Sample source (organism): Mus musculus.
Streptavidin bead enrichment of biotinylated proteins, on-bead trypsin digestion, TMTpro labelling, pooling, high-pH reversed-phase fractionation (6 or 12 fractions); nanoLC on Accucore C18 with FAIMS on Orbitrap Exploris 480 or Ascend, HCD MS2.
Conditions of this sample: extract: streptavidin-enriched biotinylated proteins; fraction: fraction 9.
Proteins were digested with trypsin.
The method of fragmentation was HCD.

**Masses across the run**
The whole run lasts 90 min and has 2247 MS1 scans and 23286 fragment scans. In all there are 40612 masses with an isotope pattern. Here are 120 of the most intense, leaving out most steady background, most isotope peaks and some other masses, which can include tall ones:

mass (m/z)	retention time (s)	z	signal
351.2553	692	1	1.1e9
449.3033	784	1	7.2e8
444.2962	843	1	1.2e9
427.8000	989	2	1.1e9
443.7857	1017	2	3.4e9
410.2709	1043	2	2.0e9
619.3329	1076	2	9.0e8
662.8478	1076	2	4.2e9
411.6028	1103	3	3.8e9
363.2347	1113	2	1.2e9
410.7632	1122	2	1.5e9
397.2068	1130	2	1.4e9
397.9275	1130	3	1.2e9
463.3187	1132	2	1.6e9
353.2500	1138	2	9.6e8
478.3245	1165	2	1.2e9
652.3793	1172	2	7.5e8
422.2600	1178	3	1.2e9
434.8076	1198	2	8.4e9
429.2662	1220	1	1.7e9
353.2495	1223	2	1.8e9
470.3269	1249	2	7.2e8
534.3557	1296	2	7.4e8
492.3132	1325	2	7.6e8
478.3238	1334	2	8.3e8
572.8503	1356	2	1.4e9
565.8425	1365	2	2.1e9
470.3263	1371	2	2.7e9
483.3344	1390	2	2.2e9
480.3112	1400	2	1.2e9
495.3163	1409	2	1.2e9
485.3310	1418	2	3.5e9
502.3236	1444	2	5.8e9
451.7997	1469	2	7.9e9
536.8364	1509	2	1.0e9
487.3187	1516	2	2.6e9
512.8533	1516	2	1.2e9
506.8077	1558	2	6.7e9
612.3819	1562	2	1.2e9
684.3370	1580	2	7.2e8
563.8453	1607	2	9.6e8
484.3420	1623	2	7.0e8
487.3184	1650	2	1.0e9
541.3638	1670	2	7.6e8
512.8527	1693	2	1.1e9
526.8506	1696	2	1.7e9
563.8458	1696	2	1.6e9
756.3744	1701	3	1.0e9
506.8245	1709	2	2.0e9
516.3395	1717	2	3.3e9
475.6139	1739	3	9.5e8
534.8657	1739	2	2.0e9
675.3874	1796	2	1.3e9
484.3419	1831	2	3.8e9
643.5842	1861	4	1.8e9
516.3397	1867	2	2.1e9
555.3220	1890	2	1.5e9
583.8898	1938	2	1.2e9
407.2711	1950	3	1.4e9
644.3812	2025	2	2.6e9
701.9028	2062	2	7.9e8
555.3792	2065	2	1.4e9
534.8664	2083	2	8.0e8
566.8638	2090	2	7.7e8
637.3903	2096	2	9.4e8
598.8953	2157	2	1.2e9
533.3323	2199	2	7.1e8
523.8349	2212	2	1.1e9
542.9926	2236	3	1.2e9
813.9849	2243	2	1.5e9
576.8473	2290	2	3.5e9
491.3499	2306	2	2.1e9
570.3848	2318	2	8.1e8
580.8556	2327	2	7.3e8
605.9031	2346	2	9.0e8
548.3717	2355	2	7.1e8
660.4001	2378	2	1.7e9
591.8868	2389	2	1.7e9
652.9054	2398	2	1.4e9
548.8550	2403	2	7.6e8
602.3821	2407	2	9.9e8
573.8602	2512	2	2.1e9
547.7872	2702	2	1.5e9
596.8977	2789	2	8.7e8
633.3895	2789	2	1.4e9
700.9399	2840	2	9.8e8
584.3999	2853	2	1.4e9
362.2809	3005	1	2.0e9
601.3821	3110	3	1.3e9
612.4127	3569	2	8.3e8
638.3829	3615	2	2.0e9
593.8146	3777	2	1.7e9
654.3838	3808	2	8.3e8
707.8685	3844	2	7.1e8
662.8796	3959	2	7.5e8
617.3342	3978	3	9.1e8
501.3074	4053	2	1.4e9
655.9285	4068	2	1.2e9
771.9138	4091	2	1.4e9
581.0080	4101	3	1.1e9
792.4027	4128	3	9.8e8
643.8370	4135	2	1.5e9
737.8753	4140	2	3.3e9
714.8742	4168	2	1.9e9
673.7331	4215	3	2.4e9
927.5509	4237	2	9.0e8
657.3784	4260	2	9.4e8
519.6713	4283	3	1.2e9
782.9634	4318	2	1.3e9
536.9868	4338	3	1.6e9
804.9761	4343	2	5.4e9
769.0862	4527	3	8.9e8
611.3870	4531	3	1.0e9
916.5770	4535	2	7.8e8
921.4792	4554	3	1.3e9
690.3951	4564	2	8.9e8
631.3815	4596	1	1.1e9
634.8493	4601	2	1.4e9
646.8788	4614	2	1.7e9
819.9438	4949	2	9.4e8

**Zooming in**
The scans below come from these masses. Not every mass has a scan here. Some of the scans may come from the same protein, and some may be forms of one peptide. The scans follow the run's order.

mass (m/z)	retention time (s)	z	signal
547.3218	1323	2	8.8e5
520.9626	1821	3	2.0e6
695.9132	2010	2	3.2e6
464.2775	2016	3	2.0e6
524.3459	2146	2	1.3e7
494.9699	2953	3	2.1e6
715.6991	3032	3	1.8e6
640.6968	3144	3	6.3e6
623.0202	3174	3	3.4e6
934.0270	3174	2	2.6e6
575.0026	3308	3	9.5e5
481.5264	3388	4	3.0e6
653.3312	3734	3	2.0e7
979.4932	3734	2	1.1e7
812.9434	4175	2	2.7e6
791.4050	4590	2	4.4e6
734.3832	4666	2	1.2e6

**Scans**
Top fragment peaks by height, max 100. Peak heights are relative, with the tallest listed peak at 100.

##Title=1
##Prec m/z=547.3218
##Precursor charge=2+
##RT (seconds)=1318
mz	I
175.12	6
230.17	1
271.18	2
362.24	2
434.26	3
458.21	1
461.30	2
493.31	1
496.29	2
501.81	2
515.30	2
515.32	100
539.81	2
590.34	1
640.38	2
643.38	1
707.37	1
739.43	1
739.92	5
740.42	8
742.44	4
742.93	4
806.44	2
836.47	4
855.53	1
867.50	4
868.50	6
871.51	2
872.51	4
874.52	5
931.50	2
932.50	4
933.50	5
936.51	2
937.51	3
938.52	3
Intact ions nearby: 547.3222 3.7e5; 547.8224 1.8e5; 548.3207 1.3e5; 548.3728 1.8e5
Proposed sequence: [+304.2071]-GPM[+15.9949]TVLR
Conf.: probable, 90%
Other contenders: none close
Interpreted peaks: 175.12 -> y1, 362.24 -> b1, 707.37 -> b4, 806.44 -> b5, 271.18 -> y2-17, 643.38 -> b4-64, 515.32 -> precursor-64^2

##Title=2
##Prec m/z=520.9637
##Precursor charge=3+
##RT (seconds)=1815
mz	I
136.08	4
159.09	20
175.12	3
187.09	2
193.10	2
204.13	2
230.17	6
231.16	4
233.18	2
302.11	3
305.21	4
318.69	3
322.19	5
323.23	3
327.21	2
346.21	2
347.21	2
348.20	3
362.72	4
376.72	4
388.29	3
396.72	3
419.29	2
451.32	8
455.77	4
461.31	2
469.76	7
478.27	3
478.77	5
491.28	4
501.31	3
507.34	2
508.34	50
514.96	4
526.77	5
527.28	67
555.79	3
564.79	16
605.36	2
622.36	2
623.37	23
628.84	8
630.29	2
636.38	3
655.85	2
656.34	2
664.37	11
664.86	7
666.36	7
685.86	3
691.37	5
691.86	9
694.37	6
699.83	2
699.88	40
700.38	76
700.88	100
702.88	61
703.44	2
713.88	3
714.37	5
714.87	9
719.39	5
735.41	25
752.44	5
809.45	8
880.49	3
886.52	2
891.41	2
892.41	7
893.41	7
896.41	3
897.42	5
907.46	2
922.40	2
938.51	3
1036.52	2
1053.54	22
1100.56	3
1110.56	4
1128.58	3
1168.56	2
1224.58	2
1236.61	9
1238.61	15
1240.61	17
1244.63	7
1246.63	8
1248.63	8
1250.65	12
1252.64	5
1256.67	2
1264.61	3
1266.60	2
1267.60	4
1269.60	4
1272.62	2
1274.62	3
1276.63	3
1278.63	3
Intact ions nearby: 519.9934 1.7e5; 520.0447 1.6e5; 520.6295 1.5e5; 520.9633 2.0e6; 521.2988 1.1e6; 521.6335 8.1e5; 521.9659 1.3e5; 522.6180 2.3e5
Proposed sequence: [+304.2071]-RGYAWDGK[+304.2071]
Conf.: confident, 99%
Other contenders: none close
Interpreted peaks: 451.32 -> y1, 508.34 -> y2, 623.37 -> y3, 809.45 -> y4, 880.49 -> y5, 1100.56 -> y7, 461.31 -> b1, 231.16 -> b1^2, 752.44 -> b4, 376.72 -> b4^2, 938.51 -> b5, 469.76 -> b5^2, 1053.54 -> b6, 527.28 -> b6^2, 1110.56 -> b7, 555.79 -> b7^2, 605.36 -> y3-18, 396.72 -> y4-17^2, 501.31 -> b2-17, 664.37 -> b3-17, 735.41 -> b4-17, 1036.52 -> b6-17, 514.96 -> precursor-18^3, 136.08 -> Y immonium, 159.09 -> W immonium, 305.21 -> whole tag

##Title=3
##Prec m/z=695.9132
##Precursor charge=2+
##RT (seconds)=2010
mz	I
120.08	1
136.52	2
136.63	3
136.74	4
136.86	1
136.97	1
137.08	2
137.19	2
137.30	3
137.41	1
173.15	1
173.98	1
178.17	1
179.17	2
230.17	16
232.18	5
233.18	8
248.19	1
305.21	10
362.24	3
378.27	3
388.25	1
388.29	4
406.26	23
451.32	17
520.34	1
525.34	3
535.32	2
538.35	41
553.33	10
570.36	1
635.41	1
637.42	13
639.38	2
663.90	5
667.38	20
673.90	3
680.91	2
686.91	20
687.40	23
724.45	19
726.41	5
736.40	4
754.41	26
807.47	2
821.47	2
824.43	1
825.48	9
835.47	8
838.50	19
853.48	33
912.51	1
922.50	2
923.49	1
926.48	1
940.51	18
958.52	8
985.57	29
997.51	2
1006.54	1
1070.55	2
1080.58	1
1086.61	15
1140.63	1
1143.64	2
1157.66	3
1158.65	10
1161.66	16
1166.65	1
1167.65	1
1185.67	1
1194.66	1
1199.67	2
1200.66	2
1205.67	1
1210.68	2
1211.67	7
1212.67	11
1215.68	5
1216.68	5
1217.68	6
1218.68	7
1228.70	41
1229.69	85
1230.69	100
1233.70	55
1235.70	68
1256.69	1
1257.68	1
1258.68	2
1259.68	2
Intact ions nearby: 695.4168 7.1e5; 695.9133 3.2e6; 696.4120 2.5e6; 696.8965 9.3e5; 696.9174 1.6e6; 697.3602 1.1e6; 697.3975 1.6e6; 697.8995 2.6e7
Proposed sequence: [+304.2071]-TFNSVSK[+304.2071]
Conf.: confident, 99%
Other contenders: none close
Interpreted peaks: 451.32 -> y1, 538.35 -> y2, 637.42 -> y3, 724.45 -> y4, 838.50 -> y5, 985.57 -> y6, 406.26 -> b1, 553.33 -> b2, 667.38 -> b3, 754.41 -> b4, 853.48 -> b5, 940.51 -> b6, 520.34 -> y2-18, 821.47 -> y5-17, 535.32 -> b2-18, 736.40 -> b4-18, 835.47 -> b5-18, 922.50 -> b6-18, 923.49 -> b6-17, 378.27 -> a1, 525.34 -> a2, 639.38 -> a3, 726.41 -> a4, 825.48 -> a5, 912.51 -> a6, 686.91 -> precursor-18^2, 687.40 -> precursor-17^2, 120.08 -> F immonium, 305.21 -> whole tag

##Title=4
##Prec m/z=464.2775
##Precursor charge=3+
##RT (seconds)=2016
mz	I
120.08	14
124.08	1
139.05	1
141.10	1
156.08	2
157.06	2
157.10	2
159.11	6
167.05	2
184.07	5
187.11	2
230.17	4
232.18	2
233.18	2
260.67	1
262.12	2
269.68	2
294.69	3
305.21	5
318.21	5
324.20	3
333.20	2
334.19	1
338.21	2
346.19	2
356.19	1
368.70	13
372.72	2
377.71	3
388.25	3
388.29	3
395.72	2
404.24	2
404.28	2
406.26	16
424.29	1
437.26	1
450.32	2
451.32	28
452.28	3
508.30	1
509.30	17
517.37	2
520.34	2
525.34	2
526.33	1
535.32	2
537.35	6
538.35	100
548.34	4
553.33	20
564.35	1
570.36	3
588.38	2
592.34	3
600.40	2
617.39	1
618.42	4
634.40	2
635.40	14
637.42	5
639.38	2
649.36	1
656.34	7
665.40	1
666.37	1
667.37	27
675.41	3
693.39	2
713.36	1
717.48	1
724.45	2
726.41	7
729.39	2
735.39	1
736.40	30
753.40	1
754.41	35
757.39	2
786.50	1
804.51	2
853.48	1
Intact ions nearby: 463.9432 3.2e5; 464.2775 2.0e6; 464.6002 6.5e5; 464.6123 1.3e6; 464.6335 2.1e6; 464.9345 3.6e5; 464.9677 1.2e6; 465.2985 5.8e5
Same neutral mass as scan 3, in a different charge state and at about the same time. The peaks in common include scan 3's b2, b3, b4, b5, y1, y2, y3 and y4.
Proposed sequence: [+304.2071]-TFNSVSK[+304.2071]
Conf.: confident, 99%
Other contenders: none close
Interpreted peaks: 451.32 -> y1, 538.35 -> y2, 269.68 -> y2^2, 637.42 -> y3, 724.45 -> y4, 406.26 -> b1, 553.33 -> b2, 667.37 -> b3, 754.41 -> b4, 853.48 -> b5, 520.34 -> y2-18, 260.67 -> y2-18^2, 535.32 -> b2-18, 649.36 -> b3-18, 736.40 -> b4-18, 525.34 -> a2, 639.38 -> a3, 726.41 -> a4, 159.11 -> int SV-28, 187.11 -> int SV, 262.12 -> int FN, 120.08 -> F immonium, 305.21 -> whole tag

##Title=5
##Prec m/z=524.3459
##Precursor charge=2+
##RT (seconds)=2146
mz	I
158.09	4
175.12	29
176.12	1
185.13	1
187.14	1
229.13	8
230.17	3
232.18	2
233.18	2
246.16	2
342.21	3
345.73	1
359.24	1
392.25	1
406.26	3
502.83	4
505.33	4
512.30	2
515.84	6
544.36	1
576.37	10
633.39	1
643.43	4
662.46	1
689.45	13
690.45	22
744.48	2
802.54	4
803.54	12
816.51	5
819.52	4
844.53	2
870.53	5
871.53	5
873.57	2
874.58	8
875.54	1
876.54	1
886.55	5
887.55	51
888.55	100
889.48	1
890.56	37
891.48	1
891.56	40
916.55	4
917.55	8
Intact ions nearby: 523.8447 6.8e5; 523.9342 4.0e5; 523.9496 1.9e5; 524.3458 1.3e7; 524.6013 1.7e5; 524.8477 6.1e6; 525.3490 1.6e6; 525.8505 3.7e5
Proposed sequence: [+304.2071]-TVAIIAR
Conf.: probable, 90%
Other contenders: none close
Interpreted peaks: 175.12 -> y1, 246.16 -> y2, 359.24 -> y3, 406.26 -> b1, 505.33 -> b2, 576.37 -> b3, 689.45 -> b4, 802.54 -> b5, 873.57 -> b6, 158.09 -> y1-17, 229.13 -> y2-17, 342.21 -> y3-17

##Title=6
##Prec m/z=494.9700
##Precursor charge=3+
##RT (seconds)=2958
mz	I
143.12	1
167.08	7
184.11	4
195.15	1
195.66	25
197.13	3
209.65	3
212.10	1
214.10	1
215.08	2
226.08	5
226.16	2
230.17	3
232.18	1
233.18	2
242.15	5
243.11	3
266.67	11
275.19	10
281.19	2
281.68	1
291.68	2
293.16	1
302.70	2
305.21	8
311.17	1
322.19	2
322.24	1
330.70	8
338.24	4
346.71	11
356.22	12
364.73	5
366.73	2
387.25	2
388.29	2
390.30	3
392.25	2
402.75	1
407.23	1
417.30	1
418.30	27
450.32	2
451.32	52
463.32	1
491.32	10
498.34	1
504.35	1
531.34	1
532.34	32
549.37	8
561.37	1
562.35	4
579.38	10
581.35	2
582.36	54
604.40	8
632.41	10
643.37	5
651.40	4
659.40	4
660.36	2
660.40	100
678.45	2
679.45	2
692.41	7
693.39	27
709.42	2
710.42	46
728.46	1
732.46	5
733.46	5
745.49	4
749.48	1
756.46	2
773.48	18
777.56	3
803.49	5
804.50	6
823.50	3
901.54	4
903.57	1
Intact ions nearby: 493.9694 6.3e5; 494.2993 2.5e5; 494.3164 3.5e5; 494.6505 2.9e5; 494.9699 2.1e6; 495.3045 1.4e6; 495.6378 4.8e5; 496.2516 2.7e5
Proposed sequence: [+304.2071]-INQIQMK[+304.2071]
Conf.: confident, 99%
Other contenders: none close
Interpreted peaks: 451.32 -> y1, 226.16 -> y1^2, 582.36 -> y2, 291.68 -> y2^2, 710.42 -> y3, 823.50 -> y4, 418.30 -> b1, 532.34 -> b2, 660.40 -> b3, 773.48 -> b4, 901.54 -> b5, 692.41 -> y3-18, 693.39 -> y3-17, 643.37 -> b3-17, 756.46 -> b4-17, 390.30 -> a1, 504.35 -> a2, 632.41 -> a3, 745.49 -> a4, 242.15 -> int QI, 243.11 -> int NQ, 305.21 -> whole tag

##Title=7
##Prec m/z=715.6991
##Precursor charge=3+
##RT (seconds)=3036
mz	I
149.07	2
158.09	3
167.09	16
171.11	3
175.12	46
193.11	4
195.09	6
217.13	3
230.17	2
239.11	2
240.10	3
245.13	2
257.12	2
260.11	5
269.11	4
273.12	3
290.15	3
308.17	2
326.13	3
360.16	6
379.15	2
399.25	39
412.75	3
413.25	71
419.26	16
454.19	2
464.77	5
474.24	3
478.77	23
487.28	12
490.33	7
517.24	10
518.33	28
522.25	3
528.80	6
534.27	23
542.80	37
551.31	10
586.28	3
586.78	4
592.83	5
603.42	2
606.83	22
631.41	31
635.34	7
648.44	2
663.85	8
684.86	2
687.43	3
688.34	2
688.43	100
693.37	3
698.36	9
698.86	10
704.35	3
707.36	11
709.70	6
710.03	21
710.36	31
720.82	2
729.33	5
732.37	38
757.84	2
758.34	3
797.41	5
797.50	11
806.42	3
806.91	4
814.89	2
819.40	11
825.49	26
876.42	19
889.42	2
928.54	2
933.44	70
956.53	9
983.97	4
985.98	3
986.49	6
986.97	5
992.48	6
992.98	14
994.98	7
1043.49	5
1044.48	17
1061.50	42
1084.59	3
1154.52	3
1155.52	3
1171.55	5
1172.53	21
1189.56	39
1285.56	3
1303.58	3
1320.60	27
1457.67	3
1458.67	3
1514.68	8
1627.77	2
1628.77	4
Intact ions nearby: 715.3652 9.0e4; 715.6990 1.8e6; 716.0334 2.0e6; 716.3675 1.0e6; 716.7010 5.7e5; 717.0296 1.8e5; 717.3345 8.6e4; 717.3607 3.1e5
Proposed sequence: [+304.2071]-NVLGHMQQGGSPTPFDR
Conf.: confident, 99%
Other contenders: none close
Interpreted peaks: 175.12 -> y1, 290.15 -> y2, 534.27 -> y4, 732.37 -> y6, 819.40 -> y7, 876.42 -> y8, 933.44 -> y9, 1061.50 -> y10, 1189.56 -> y11, 1320.60 -> y12, 1457.67 -> y13, 729.33 -> y13^2, 1514.68 -> y14, 757.84 -> y14^2, 1627.77 -> y15, 419.26 -> b1, 518.33 -> b2, 631.41 -> b3, 688.43 -> b4, 825.49 -> b5, 413.25 -> b5^2, 956.53 -> b6, 478.77 -> b6^2, 1084.59 -> b7, 542.80 -> b7^2, 606.83 -> b8^2, 635.34 -> b9^2, 663.85 -> b10^2, 707.36 -> b11^2, 806.42 -> b13^2, 158.09 -> y1-17, 273.12 -> y2-17, 517.24 -> y4-17, 1043.49 -> y10-18, 1044.48 -> y10-17, 522.25 -> y10-18^2, 1171.55 -> y11-18, 1172.53 -> y11-17, 586.28 -> y11-18^2, 1303.58 -> y12-17, 720.82 -> y13-17^2, 698.36 -> b11-18^2, 797.41 -> b13-18^2, 490.33 -> a2, 603.42 -> a3, 797.50 -> a5, 928.54 -> a6, 709.70 -> precursor-18^3, 710.03 -> precursor-17^3, 167.09 -> int GH-28, 171.11 -> int LG, 195.09 -> int GH, 217.13 -> int PF-28, 245.13 -> int PF, 257.12 -> int QQ, 260.11 -> int MQ, 269.11 -> int HM, 308.17 -> int LGH, 326.13 -> int GHM, 360.16 -> int PFD, 454.19 -> int GHMQ, 586.78 -> y11-18^2 M+1, 698.86 -> b11-18^2 M+1, 710.36 -> precursor-17^3 M+1, 758.34 -> y14^2 M+1, 806.91 -> b13^2 M+1, 1458.67 -> y13 M+1, 1628.77 -> y15 M+1

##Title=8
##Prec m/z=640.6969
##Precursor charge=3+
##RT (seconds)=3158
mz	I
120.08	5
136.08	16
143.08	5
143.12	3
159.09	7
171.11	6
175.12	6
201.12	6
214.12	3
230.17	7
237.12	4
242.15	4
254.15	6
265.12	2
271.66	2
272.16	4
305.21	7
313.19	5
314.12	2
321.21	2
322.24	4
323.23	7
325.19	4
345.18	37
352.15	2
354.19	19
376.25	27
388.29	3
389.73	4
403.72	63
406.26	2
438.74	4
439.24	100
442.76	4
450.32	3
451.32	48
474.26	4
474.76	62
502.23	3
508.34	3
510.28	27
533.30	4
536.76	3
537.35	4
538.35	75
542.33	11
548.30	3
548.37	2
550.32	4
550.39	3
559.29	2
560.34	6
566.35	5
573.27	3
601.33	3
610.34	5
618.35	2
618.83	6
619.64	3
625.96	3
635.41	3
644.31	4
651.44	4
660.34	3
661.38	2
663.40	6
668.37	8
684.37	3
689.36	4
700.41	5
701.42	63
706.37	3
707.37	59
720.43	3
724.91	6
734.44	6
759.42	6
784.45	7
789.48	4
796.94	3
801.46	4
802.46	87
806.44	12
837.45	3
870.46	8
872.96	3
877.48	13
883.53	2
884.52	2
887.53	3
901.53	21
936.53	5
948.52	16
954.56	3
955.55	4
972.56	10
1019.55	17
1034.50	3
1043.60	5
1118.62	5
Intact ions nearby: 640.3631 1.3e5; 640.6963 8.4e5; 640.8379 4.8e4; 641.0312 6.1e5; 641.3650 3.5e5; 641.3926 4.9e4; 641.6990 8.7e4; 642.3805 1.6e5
Proposed sequence: [+304.2071]-APSM[+15.9949]VAAAVTYSK[+304.2071]
Conf.: confident, 99%
Other contenders: none close
Interpreted peaks: 451.32 -> y1, 538.35 -> y2, 701.42 -> y3, 802.46 -> y4, 901.53 -> y5, 972.56 -> y6, 1043.60 -> y7, 376.25 -> b1, 560.34 -> b3, 707.37 -> b4, 806.44 -> b5, 877.48 -> b6, 948.52 -> b7, 1019.55 -> b8, 1118.62 -> b9, 784.45 -> y4-18, 883.53 -> y5-18, 954.56 -> y6-18, 542.33 -> b3-18, 689.36 -> b4-18, 884.52 -> b7-64, 955.55 -> b8-64, 143.08 -> int AA, 143.12 -> int VA-28, 171.11 -> int VA, 201.12 -> int VT, 214.12 -> int AAA, 237.12 -> int TY-28, 242.15 -> int VAA, 254.15 -> int AVT-18, 265.12 -> int TY, 272.16 -> int AVT, 313.19 -> int VAAA, 352.15 -> int TYS, 502.23 -> int PSM[+15.9949]VA, 573.27 -> int PSM[+15.9949]VAA, 136.08 -> Y immonium, 305.21 -> whole tag

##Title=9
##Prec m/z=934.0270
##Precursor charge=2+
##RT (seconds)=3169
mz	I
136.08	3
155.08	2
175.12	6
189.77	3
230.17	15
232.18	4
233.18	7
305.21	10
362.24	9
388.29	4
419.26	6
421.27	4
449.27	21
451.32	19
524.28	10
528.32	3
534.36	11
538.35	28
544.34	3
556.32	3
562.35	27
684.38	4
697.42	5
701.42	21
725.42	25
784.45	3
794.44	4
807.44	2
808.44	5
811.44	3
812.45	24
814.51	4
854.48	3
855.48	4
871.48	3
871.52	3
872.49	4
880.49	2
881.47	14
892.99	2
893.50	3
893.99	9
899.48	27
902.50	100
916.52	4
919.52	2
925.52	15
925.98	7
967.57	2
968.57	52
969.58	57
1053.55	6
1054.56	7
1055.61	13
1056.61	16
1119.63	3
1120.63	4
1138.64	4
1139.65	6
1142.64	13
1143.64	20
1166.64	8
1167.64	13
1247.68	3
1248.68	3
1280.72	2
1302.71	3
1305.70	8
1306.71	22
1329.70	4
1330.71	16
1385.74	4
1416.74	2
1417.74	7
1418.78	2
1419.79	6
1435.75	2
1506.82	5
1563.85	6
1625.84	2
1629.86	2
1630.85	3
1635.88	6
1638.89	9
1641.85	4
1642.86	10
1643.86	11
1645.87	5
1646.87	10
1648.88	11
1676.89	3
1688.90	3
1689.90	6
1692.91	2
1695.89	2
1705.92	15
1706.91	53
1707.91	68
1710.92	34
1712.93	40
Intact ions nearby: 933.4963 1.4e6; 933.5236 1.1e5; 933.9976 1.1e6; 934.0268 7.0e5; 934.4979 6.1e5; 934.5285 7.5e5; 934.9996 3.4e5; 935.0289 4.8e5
Proposed sequence: [+304.2071]-GSIYSSPGLYSK[+304.2071]
Conf.: confident, 99%
Other contenders: none close
Interpreted peaks: 451.32 -> y1, 538.35 -> y2, 701.42 -> y3, 871.52 -> y5, 968.57 -> y6, 1055.61 -> y7, 1142.64 -> y8, 1305.70 -> y9, 1418.78 -> y10, 362.24 -> b1, 449.27 -> b2, 562.35 -> b3, 725.42 -> b4, 812.45 -> b5, 899.48 -> b6, 1053.55 -> b8, 1166.64 -> b9, 1329.70 -> b10, 1416.74 -> b11, 544.34 -> b3-18, 794.44 -> b5-18, 881.47 -> b6-18, 421.27 -> a2, 534.36 -> a3, 697.42 -> a4, 784.45 -> a5, 871.48 -> a6, 1138.64 -> a9, 136.08 -> Y immonium, 305.21 -> whole tag, 969.58 -> y6 M+1, 1054.56 -> b8 M+1, 1056.61 -> y7 M+1
Further peaks fit a co-eluting peptide: [+304.2071]-NHQGLLLM[+15.9949]DTTFR [z=2] - 175.12 -> y1, 524.28 -> y4, 556.32 -> b2, 684.38 -> b3, 854.48 -> b5, 967.57 -> b6

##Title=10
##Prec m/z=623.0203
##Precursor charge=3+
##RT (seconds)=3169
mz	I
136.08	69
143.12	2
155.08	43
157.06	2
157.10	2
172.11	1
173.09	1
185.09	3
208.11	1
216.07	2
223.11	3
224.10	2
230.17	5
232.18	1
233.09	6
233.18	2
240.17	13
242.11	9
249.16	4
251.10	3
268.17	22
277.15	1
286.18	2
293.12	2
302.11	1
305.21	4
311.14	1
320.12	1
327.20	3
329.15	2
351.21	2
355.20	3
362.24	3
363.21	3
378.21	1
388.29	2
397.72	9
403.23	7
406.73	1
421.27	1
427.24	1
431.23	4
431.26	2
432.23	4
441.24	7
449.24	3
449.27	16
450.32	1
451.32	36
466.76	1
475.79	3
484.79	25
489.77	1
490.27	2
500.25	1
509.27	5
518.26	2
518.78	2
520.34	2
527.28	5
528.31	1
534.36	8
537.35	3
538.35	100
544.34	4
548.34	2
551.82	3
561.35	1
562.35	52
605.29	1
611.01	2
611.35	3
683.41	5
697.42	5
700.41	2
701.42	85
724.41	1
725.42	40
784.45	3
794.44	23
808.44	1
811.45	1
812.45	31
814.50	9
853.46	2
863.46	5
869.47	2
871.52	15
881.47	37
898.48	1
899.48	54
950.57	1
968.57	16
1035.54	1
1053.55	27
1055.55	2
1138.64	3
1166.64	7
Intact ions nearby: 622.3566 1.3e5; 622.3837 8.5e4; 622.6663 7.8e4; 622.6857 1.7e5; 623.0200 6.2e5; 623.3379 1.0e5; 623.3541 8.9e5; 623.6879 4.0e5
The same neutral mass as scan 9, at another charge and at about the same time. Shared peaks include that scan's b6, b8, b9, y1, y2, y3, y5 and y6.
Proposed sequence: [+304.2071]-GSIYSSPGLYSK[+304.2071]
Conf.: confident, 99%
Other contenders: none close
Interpreted peaks: 451.32 -> y1, 538.35 -> y2, 701.42 -> y3, 351.21 -> y3^2, 814.50 -> y4, 871.52 -> y5, 968.57 -> y6, 484.79 -> y6^2, 528.31 -> y7^2, 362.24 -> b1, 449.27 -> b2, 562.35 -> b3, 725.42 -> b4, 812.45 -> b5, 899.48 -> b6, 1053.55 -> b8, 1166.64 -> b9, 520.34 -> y2-18, 683.41 -> y3-18, 950.57 -> y6-18, 475.79 -> y6-18^2, 431.26 -> b2-18, 544.34 -> b3-18, 794.44 -> b5-18, 881.47 -> b6-18, 1035.54 -> b8-18, 421.27 -> a2, 534.36 -> a3, 697.42 -> a4, 784.45 -> a5, 1138.64 -> a9, 155.08 -> int PG, 157.10 -> int SP-28, 185.09 -> int SP, 223.11 -> int YS-28, 224.10 -> int SPG-18, 233.09 -> int YS-18, 242.11 -> int SPG, 249.16 -> int IY-28, 251.10 -> int YS, 268.17 -> int PGL, 277.15 -> int IY, 329.15 -> int SSPG, 355.20 -> int SPGL, 431.23 -> int PGLY, 518.26 -> int PGLYS, 136.08 -> Y immonium, 305.21 -> whole tag

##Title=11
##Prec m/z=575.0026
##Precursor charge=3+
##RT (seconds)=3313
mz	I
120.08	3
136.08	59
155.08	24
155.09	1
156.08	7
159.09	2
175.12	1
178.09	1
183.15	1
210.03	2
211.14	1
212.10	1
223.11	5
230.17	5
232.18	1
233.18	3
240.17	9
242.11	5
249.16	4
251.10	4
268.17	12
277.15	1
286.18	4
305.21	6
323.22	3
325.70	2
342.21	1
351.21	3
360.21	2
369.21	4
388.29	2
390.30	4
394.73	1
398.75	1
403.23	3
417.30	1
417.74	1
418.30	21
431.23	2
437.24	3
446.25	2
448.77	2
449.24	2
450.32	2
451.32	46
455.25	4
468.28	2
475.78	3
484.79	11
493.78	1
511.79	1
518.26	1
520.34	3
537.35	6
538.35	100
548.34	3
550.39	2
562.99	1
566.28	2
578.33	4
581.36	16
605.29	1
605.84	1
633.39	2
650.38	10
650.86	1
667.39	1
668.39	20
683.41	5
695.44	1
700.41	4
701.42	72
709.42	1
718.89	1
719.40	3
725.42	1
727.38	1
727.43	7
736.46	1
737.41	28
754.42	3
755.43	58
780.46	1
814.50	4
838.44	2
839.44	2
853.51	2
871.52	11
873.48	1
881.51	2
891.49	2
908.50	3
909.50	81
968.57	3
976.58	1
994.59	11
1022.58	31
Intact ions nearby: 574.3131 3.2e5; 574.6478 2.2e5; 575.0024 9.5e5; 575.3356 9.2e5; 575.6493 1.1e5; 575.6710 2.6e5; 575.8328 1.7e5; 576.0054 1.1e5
Relative to scan 10, the neutral mass is about 144.05 Da lighter. The peaks in common include scan 10's y1, y2, y3, y3^2, y4, y5, y6 and y6^2. Moved by the same mass: that scan's b3 to 418.30 (b1 here), b4 to 581.36 (b2 here), b5 to 668.39 (b3 here), b6 to 755.43 (b4 here), b8 to 909.50 (b6 here).
Proposed sequence: [+304.2071]-IYSSPGLYSK[+304.2071]
Conf.: confident, 99%
Other contenders: none close
Interpreted peaks: 451.32 -> y1, 538.35 -> y2, 701.42 -> y3, 351.21 -> y3^2, 814.50 -> y4, 871.52 -> y5, 968.57 -> y6, 484.79 -> y6^2, 418.30 -> b1, 581.36 -> b2, 668.39 -> b3, 755.43 -> b4, 909.50 -> b6, 1022.58 -> b7, 520.34 -> y2-18, 683.41 -> y3-18, 342.21 -> y3-18^2, 398.75 -> y4-18^2, 853.51 -> y5-18, 475.78 -> y6-18^2, 650.38 -> b3-18, 737.41 -> b4-18, 891.49 -> b6-18, 390.30 -> a1, 727.43 -> a4, 881.51 -> a6, 994.59 -> a7, 155.08 -> int PG, 223.11 -> int YS-28, 242.11 -> int SPG, 249.16 -> int LY-28, 251.10 -> int YS, 268.17 -> int PGL, 277.15 -> int LY, 431.23 -> int PGLY, 518.26 -> int PGLYS, 136.08 -> Y immonium, 305.21 -> whole tag

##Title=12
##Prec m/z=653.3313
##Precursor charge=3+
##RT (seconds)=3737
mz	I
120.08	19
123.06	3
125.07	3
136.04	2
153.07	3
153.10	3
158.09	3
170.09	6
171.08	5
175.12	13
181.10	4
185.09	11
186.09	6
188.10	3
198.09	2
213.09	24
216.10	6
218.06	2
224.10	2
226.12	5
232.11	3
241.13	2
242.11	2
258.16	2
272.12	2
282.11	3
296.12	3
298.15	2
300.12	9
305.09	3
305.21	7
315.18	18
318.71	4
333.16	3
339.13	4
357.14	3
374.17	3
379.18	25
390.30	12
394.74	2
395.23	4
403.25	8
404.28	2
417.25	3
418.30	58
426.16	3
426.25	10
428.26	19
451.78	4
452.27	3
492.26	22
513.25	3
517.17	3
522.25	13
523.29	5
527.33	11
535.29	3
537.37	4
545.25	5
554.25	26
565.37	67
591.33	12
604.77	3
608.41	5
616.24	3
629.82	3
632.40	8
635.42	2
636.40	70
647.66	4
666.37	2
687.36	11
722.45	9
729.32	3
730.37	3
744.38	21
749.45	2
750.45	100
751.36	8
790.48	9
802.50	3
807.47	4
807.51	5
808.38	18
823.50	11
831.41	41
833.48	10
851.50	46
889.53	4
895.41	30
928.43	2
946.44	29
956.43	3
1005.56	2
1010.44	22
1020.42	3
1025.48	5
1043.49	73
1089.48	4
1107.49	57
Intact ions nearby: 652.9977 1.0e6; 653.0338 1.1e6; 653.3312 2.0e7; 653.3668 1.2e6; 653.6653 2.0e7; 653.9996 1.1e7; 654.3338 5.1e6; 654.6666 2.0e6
Proposed sequence: [+304.2071]-IFANTPDSGC[+57.0215]VLGM[+15.9949]R
Conf.: confident, 99%
Other contenders: none close
Interpreted peaks: 175.12 -> y1, 379.18 -> y3, 492.26 -> y4, 591.33 -> y5, 751.36 -> y6, 808.38 -> y7, 895.41 -> y8, 1010.44 -> y9, 1107.49 -> y10, 554.25 -> y10^2, 604.77 -> y11^2, 418.30 -> b1, 565.37 -> b2, 636.40 -> b3, 750.45 -> b4, 851.50 -> b5, 158.09 -> y1-17, 258.16 -> y2-64, 153.07 -> y2-17^2, 315.18 -> y3-64, 428.26 -> y4-64, 527.33 -> y5-64, 687.36 -> y6-64, 744.38 -> y7-64, 831.41 -> y8-64, 946.44 -> y9-64, 1043.49 -> y10-64, 1089.48 -> y10-18, 522.25 -> y10-64^2, 545.25 -> y10-18^2, 833.48 -> b5-18, 390.30 -> a1, 537.37 -> a2, 608.41 -> a3, 722.45 -> a4, 823.50 -> a5, 647.66 -> precursor-17^3, 185.09 -> int PD-28, 186.09 -> int AN, 188.10 -> int NT-28, 198.09 -> int NT-18, 213.09 -> int PD, 216.10 -> int NT, 218.06 -> int GC[+57.0215], 282.11 -> int PDS-18, 300.12 -> int PDS, 305.09 -> int SGC[+57.0215], 333.16 -> int FAN, 357.14 -> int PDSG, 517.17 -> int PDSGC[+57.0215], 616.24 -> int PDSGC[+57.0215]V, 120.08 -> F immonium, 305.21 -> whole tag

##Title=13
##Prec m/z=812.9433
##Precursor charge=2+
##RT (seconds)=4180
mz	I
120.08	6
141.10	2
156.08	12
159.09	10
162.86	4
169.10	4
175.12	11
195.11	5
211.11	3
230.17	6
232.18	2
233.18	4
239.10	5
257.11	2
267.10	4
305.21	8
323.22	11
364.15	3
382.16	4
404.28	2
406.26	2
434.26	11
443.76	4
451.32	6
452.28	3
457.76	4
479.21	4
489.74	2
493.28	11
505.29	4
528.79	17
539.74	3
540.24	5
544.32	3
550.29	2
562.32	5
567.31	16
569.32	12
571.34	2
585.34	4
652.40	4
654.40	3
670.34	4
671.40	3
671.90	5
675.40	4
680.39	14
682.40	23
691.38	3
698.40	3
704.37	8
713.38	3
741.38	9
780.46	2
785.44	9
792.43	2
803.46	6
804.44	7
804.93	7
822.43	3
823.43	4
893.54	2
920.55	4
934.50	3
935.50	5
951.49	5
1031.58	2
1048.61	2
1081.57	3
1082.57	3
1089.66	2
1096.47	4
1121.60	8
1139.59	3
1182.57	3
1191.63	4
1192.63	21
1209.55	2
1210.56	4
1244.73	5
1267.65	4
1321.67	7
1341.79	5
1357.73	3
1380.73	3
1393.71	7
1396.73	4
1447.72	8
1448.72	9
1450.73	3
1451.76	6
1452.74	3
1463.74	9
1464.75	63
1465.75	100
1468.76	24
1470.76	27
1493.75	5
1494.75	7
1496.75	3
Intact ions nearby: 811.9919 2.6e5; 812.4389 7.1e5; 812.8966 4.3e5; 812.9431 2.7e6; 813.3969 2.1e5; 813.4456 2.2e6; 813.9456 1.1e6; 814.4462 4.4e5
Proposed sequence: [+304.2071]-EAGLQMFGQLAR
Conf.: probable, 90%
Other contenders: none close
Interpreted peaks: 175.12 -> y1, 544.32 -> y5, 691.38 -> y6, 822.43 -> y7, 1191.63 -> y11, 434.26 -> b1, 505.29 -> b2, 562.32 -> b3, 675.40 -> b4, 803.46 -> b5, 934.50 -> b6, 1081.57 -> b7, 785.44 -> b5-18, 406.26 -> a1, 120.08 -> F immonium, 305.21 -> whole tag, 1082.57 -> b7 M+1

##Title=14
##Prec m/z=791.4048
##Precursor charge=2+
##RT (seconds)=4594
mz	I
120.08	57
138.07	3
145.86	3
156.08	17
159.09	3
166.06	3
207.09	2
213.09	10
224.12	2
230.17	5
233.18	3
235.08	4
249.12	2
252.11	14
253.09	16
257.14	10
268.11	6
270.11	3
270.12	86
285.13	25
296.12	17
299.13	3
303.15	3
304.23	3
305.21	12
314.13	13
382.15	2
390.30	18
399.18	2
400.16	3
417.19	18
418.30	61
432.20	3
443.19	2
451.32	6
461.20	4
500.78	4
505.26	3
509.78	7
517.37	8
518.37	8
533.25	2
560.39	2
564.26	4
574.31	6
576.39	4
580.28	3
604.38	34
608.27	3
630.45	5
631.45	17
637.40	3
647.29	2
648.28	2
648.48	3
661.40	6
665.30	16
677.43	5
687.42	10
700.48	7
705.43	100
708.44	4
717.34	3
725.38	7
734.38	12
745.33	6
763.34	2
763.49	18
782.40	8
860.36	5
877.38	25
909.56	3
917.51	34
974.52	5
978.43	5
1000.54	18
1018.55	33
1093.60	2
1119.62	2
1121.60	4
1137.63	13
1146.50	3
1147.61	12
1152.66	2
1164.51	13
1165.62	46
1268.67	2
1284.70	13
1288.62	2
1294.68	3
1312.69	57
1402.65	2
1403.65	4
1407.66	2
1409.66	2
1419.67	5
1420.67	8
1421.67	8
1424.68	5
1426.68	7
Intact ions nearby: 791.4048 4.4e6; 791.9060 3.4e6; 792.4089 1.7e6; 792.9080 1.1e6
Proposed sequence: [+304.2071]-IWTPDTFFHN
Conf.: confident, 99%
Other contenders: none close
Interpreted peaks: 270.12 -> y2, 417.19 -> y3, 564.26 -> y4, 665.30 -> y5, 877.38 -> y7, 978.43 -> y8, 1164.51 -> y9, 418.30 -> b1, 604.38 -> b2, 705.43 -> b3, 917.51 -> b5, 1018.55 -> b6, 1165.62 -> b7, 1312.69 -> b8, 725.38 -> b9^2, 252.11 -> y2-18, 253.09 -> y2-17, 399.18 -> y3-18, 400.16 -> y3-17, 647.29 -> y5-18, 648.28 -> y5-17, 860.36 -> y7-17, 1146.50 -> y9-18, 687.42 -> b3-18, 1000.54 -> b6-18, 1147.61 -> b7-18, 1294.68 -> b8-18, 390.30 -> a1, 576.39 -> a2, 677.43 -> a3, 1137.63 -> a7, 1284.70 -> a8, 782.40 -> precursor-18^2, 213.09 -> int PD, 249.12 -> int TF, 257.14 -> int FH-28, 285.13 -> int FH, 296.12 -> int TPD-18, 314.13 -> int TPD, 432.20 -> int FFH, 461.20 -> int PDTF, 533.25 -> int TFFH, 608.27 -> int PDTFF, 745.33 -> int PDTFFH, 120.08 -> F immonium, 159.09 -> W immonium, 305.21 -> whole tag

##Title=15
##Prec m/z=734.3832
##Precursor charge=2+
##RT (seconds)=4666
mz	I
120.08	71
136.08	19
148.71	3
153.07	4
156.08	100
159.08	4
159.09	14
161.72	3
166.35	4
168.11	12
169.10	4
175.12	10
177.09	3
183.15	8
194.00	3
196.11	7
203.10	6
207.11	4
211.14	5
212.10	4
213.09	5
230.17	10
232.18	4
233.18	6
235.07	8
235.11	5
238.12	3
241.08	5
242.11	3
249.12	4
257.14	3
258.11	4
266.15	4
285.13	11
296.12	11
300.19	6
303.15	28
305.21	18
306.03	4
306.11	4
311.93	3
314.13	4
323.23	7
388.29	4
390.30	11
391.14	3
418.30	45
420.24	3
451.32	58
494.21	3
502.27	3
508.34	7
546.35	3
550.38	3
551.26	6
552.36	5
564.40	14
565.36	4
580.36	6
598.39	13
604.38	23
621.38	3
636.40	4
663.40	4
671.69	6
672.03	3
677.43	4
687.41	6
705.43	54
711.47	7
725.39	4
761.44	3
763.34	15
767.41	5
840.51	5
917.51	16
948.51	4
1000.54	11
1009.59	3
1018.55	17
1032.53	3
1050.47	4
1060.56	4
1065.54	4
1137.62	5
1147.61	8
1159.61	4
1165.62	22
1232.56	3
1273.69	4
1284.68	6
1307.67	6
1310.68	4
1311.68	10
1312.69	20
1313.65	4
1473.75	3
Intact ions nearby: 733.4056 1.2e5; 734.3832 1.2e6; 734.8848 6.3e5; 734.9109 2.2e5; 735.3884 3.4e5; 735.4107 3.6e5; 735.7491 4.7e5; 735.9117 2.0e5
Against scan 14, the neutral mass is about 114.04 Da lighter. Shared peaks include that scan's b1, b2, b3, b5, b6, b7 and b8. Moved by the same mass: scan 14's y2 to 156.08 (y1 here), y3 to 303.15 (y2 here), y5 to 551.26 (y4 here), y7 to 763.34 (y6 here), y9 to 1050.47 (y8 here).
Proposed sequence: [+304.2071]-IWTPDTFFH
Conf.: confident, 99%
Other contenders: none close
Interpreted peaks: 156.08 -> y1, 303.15 -> y2, 551.26 -> y4, 763.34 -> y6, 1050.47 -> y8, 418.30 -> b1, 604.38 -> b2, 705.43 -> b3, 917.51 -> b5, 1018.55 -> b6, 1165.62 -> b7, 1312.69 -> b8, 285.13 -> y2-18, 687.41 -> b3-18, 1000.54 -> b6-18, 1147.61 -> b7-18, 390.30 -> a1, 677.43 -> a3, 1137.62 -> a7, 213.09 -> int PD, 249.12 -> int TF, 296.12 -> int TPD-18, 314.13 -> int TPD, 120.08 -> F immonium, 159.09 -> W immonium, 305.21 -> whole tag

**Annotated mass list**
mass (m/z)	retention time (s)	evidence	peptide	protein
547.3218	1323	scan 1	[+304.2071]-GPM[+15.9949]TVLR	Gabra1
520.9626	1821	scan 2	[+304.2071]-RGYAWDGK[+304.2071]	Gabra1
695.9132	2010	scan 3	[+304.2071]-TFNSVSK[+304.2071]	Gabra1 (or a close relative)
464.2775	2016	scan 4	[+304.2071]-TFNSVSK[+304.2071]	Gabra1 (or a close relative)
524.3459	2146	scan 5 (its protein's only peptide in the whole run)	[+304.2071]-TVAIIAR	Kcnab1 (rests on one peptide)
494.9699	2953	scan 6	[+304.2071]-INQIQMK[+304.2071]	Cul4a (or a close relative)
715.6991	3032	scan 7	[+304.2071]-NVLGHMQQGGSPTPFDR	Pfkm
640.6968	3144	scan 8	[+304.2071]-APSM[+15.9949]VAAAVTYSK[+304.2071]	Atp5mg
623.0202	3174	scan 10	[+304.2071]-GSIYSSPGLYSK[+304.2071]	Fermt2
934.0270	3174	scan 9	[+304.2071]-GSIYSSPGLYSK[+304.2071]	Fermt2
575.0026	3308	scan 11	[+304.2071]-IYSSPGLYSK[+304.2071]	Fermt2
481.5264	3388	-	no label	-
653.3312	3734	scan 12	[+304.2071]-IFANTPDSGC[+57.0215]VLGM[+15.9949]R	Pfkm
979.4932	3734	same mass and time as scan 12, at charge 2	[+304.2071]-IFANTPDSGC[+57.0215]VLGM[+15.9949]R	Pfkm
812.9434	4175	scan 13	[+304.2071]-EAGLQMFGQLAR	Ube4a
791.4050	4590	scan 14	[+304.2071]-IWTPDTFFHN	Gabra1 (or a close relative)
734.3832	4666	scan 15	[+304.2071]-IWTPDTFFH	Gabra1 (or a close relative)

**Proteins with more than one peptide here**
- Scans 1, 2, 3, 4, 14 and 15: 5 peptides of Gamma-aminobutyric acid receptor subunit alpha-1 (Gabra1, P62812). These scans cover residues 105-111, 120-129, 339-346 and 411-417 of its 455 residues. 3 of the peptides could also come from a close relative.
- Scans 7 and 12: 2 peptides of ATP-dependent 6-phosphofructokinase, muscle type (Pfkm, P47857). These scans cover residues 657-673 and 700-714 of its 780 residues.
- Scans 9, 10 and 11: 2 peptides of Fermitin family homolog 2 (Fermt2, Q8CIB5). These scans cover residues 176-187 of its 680 residues.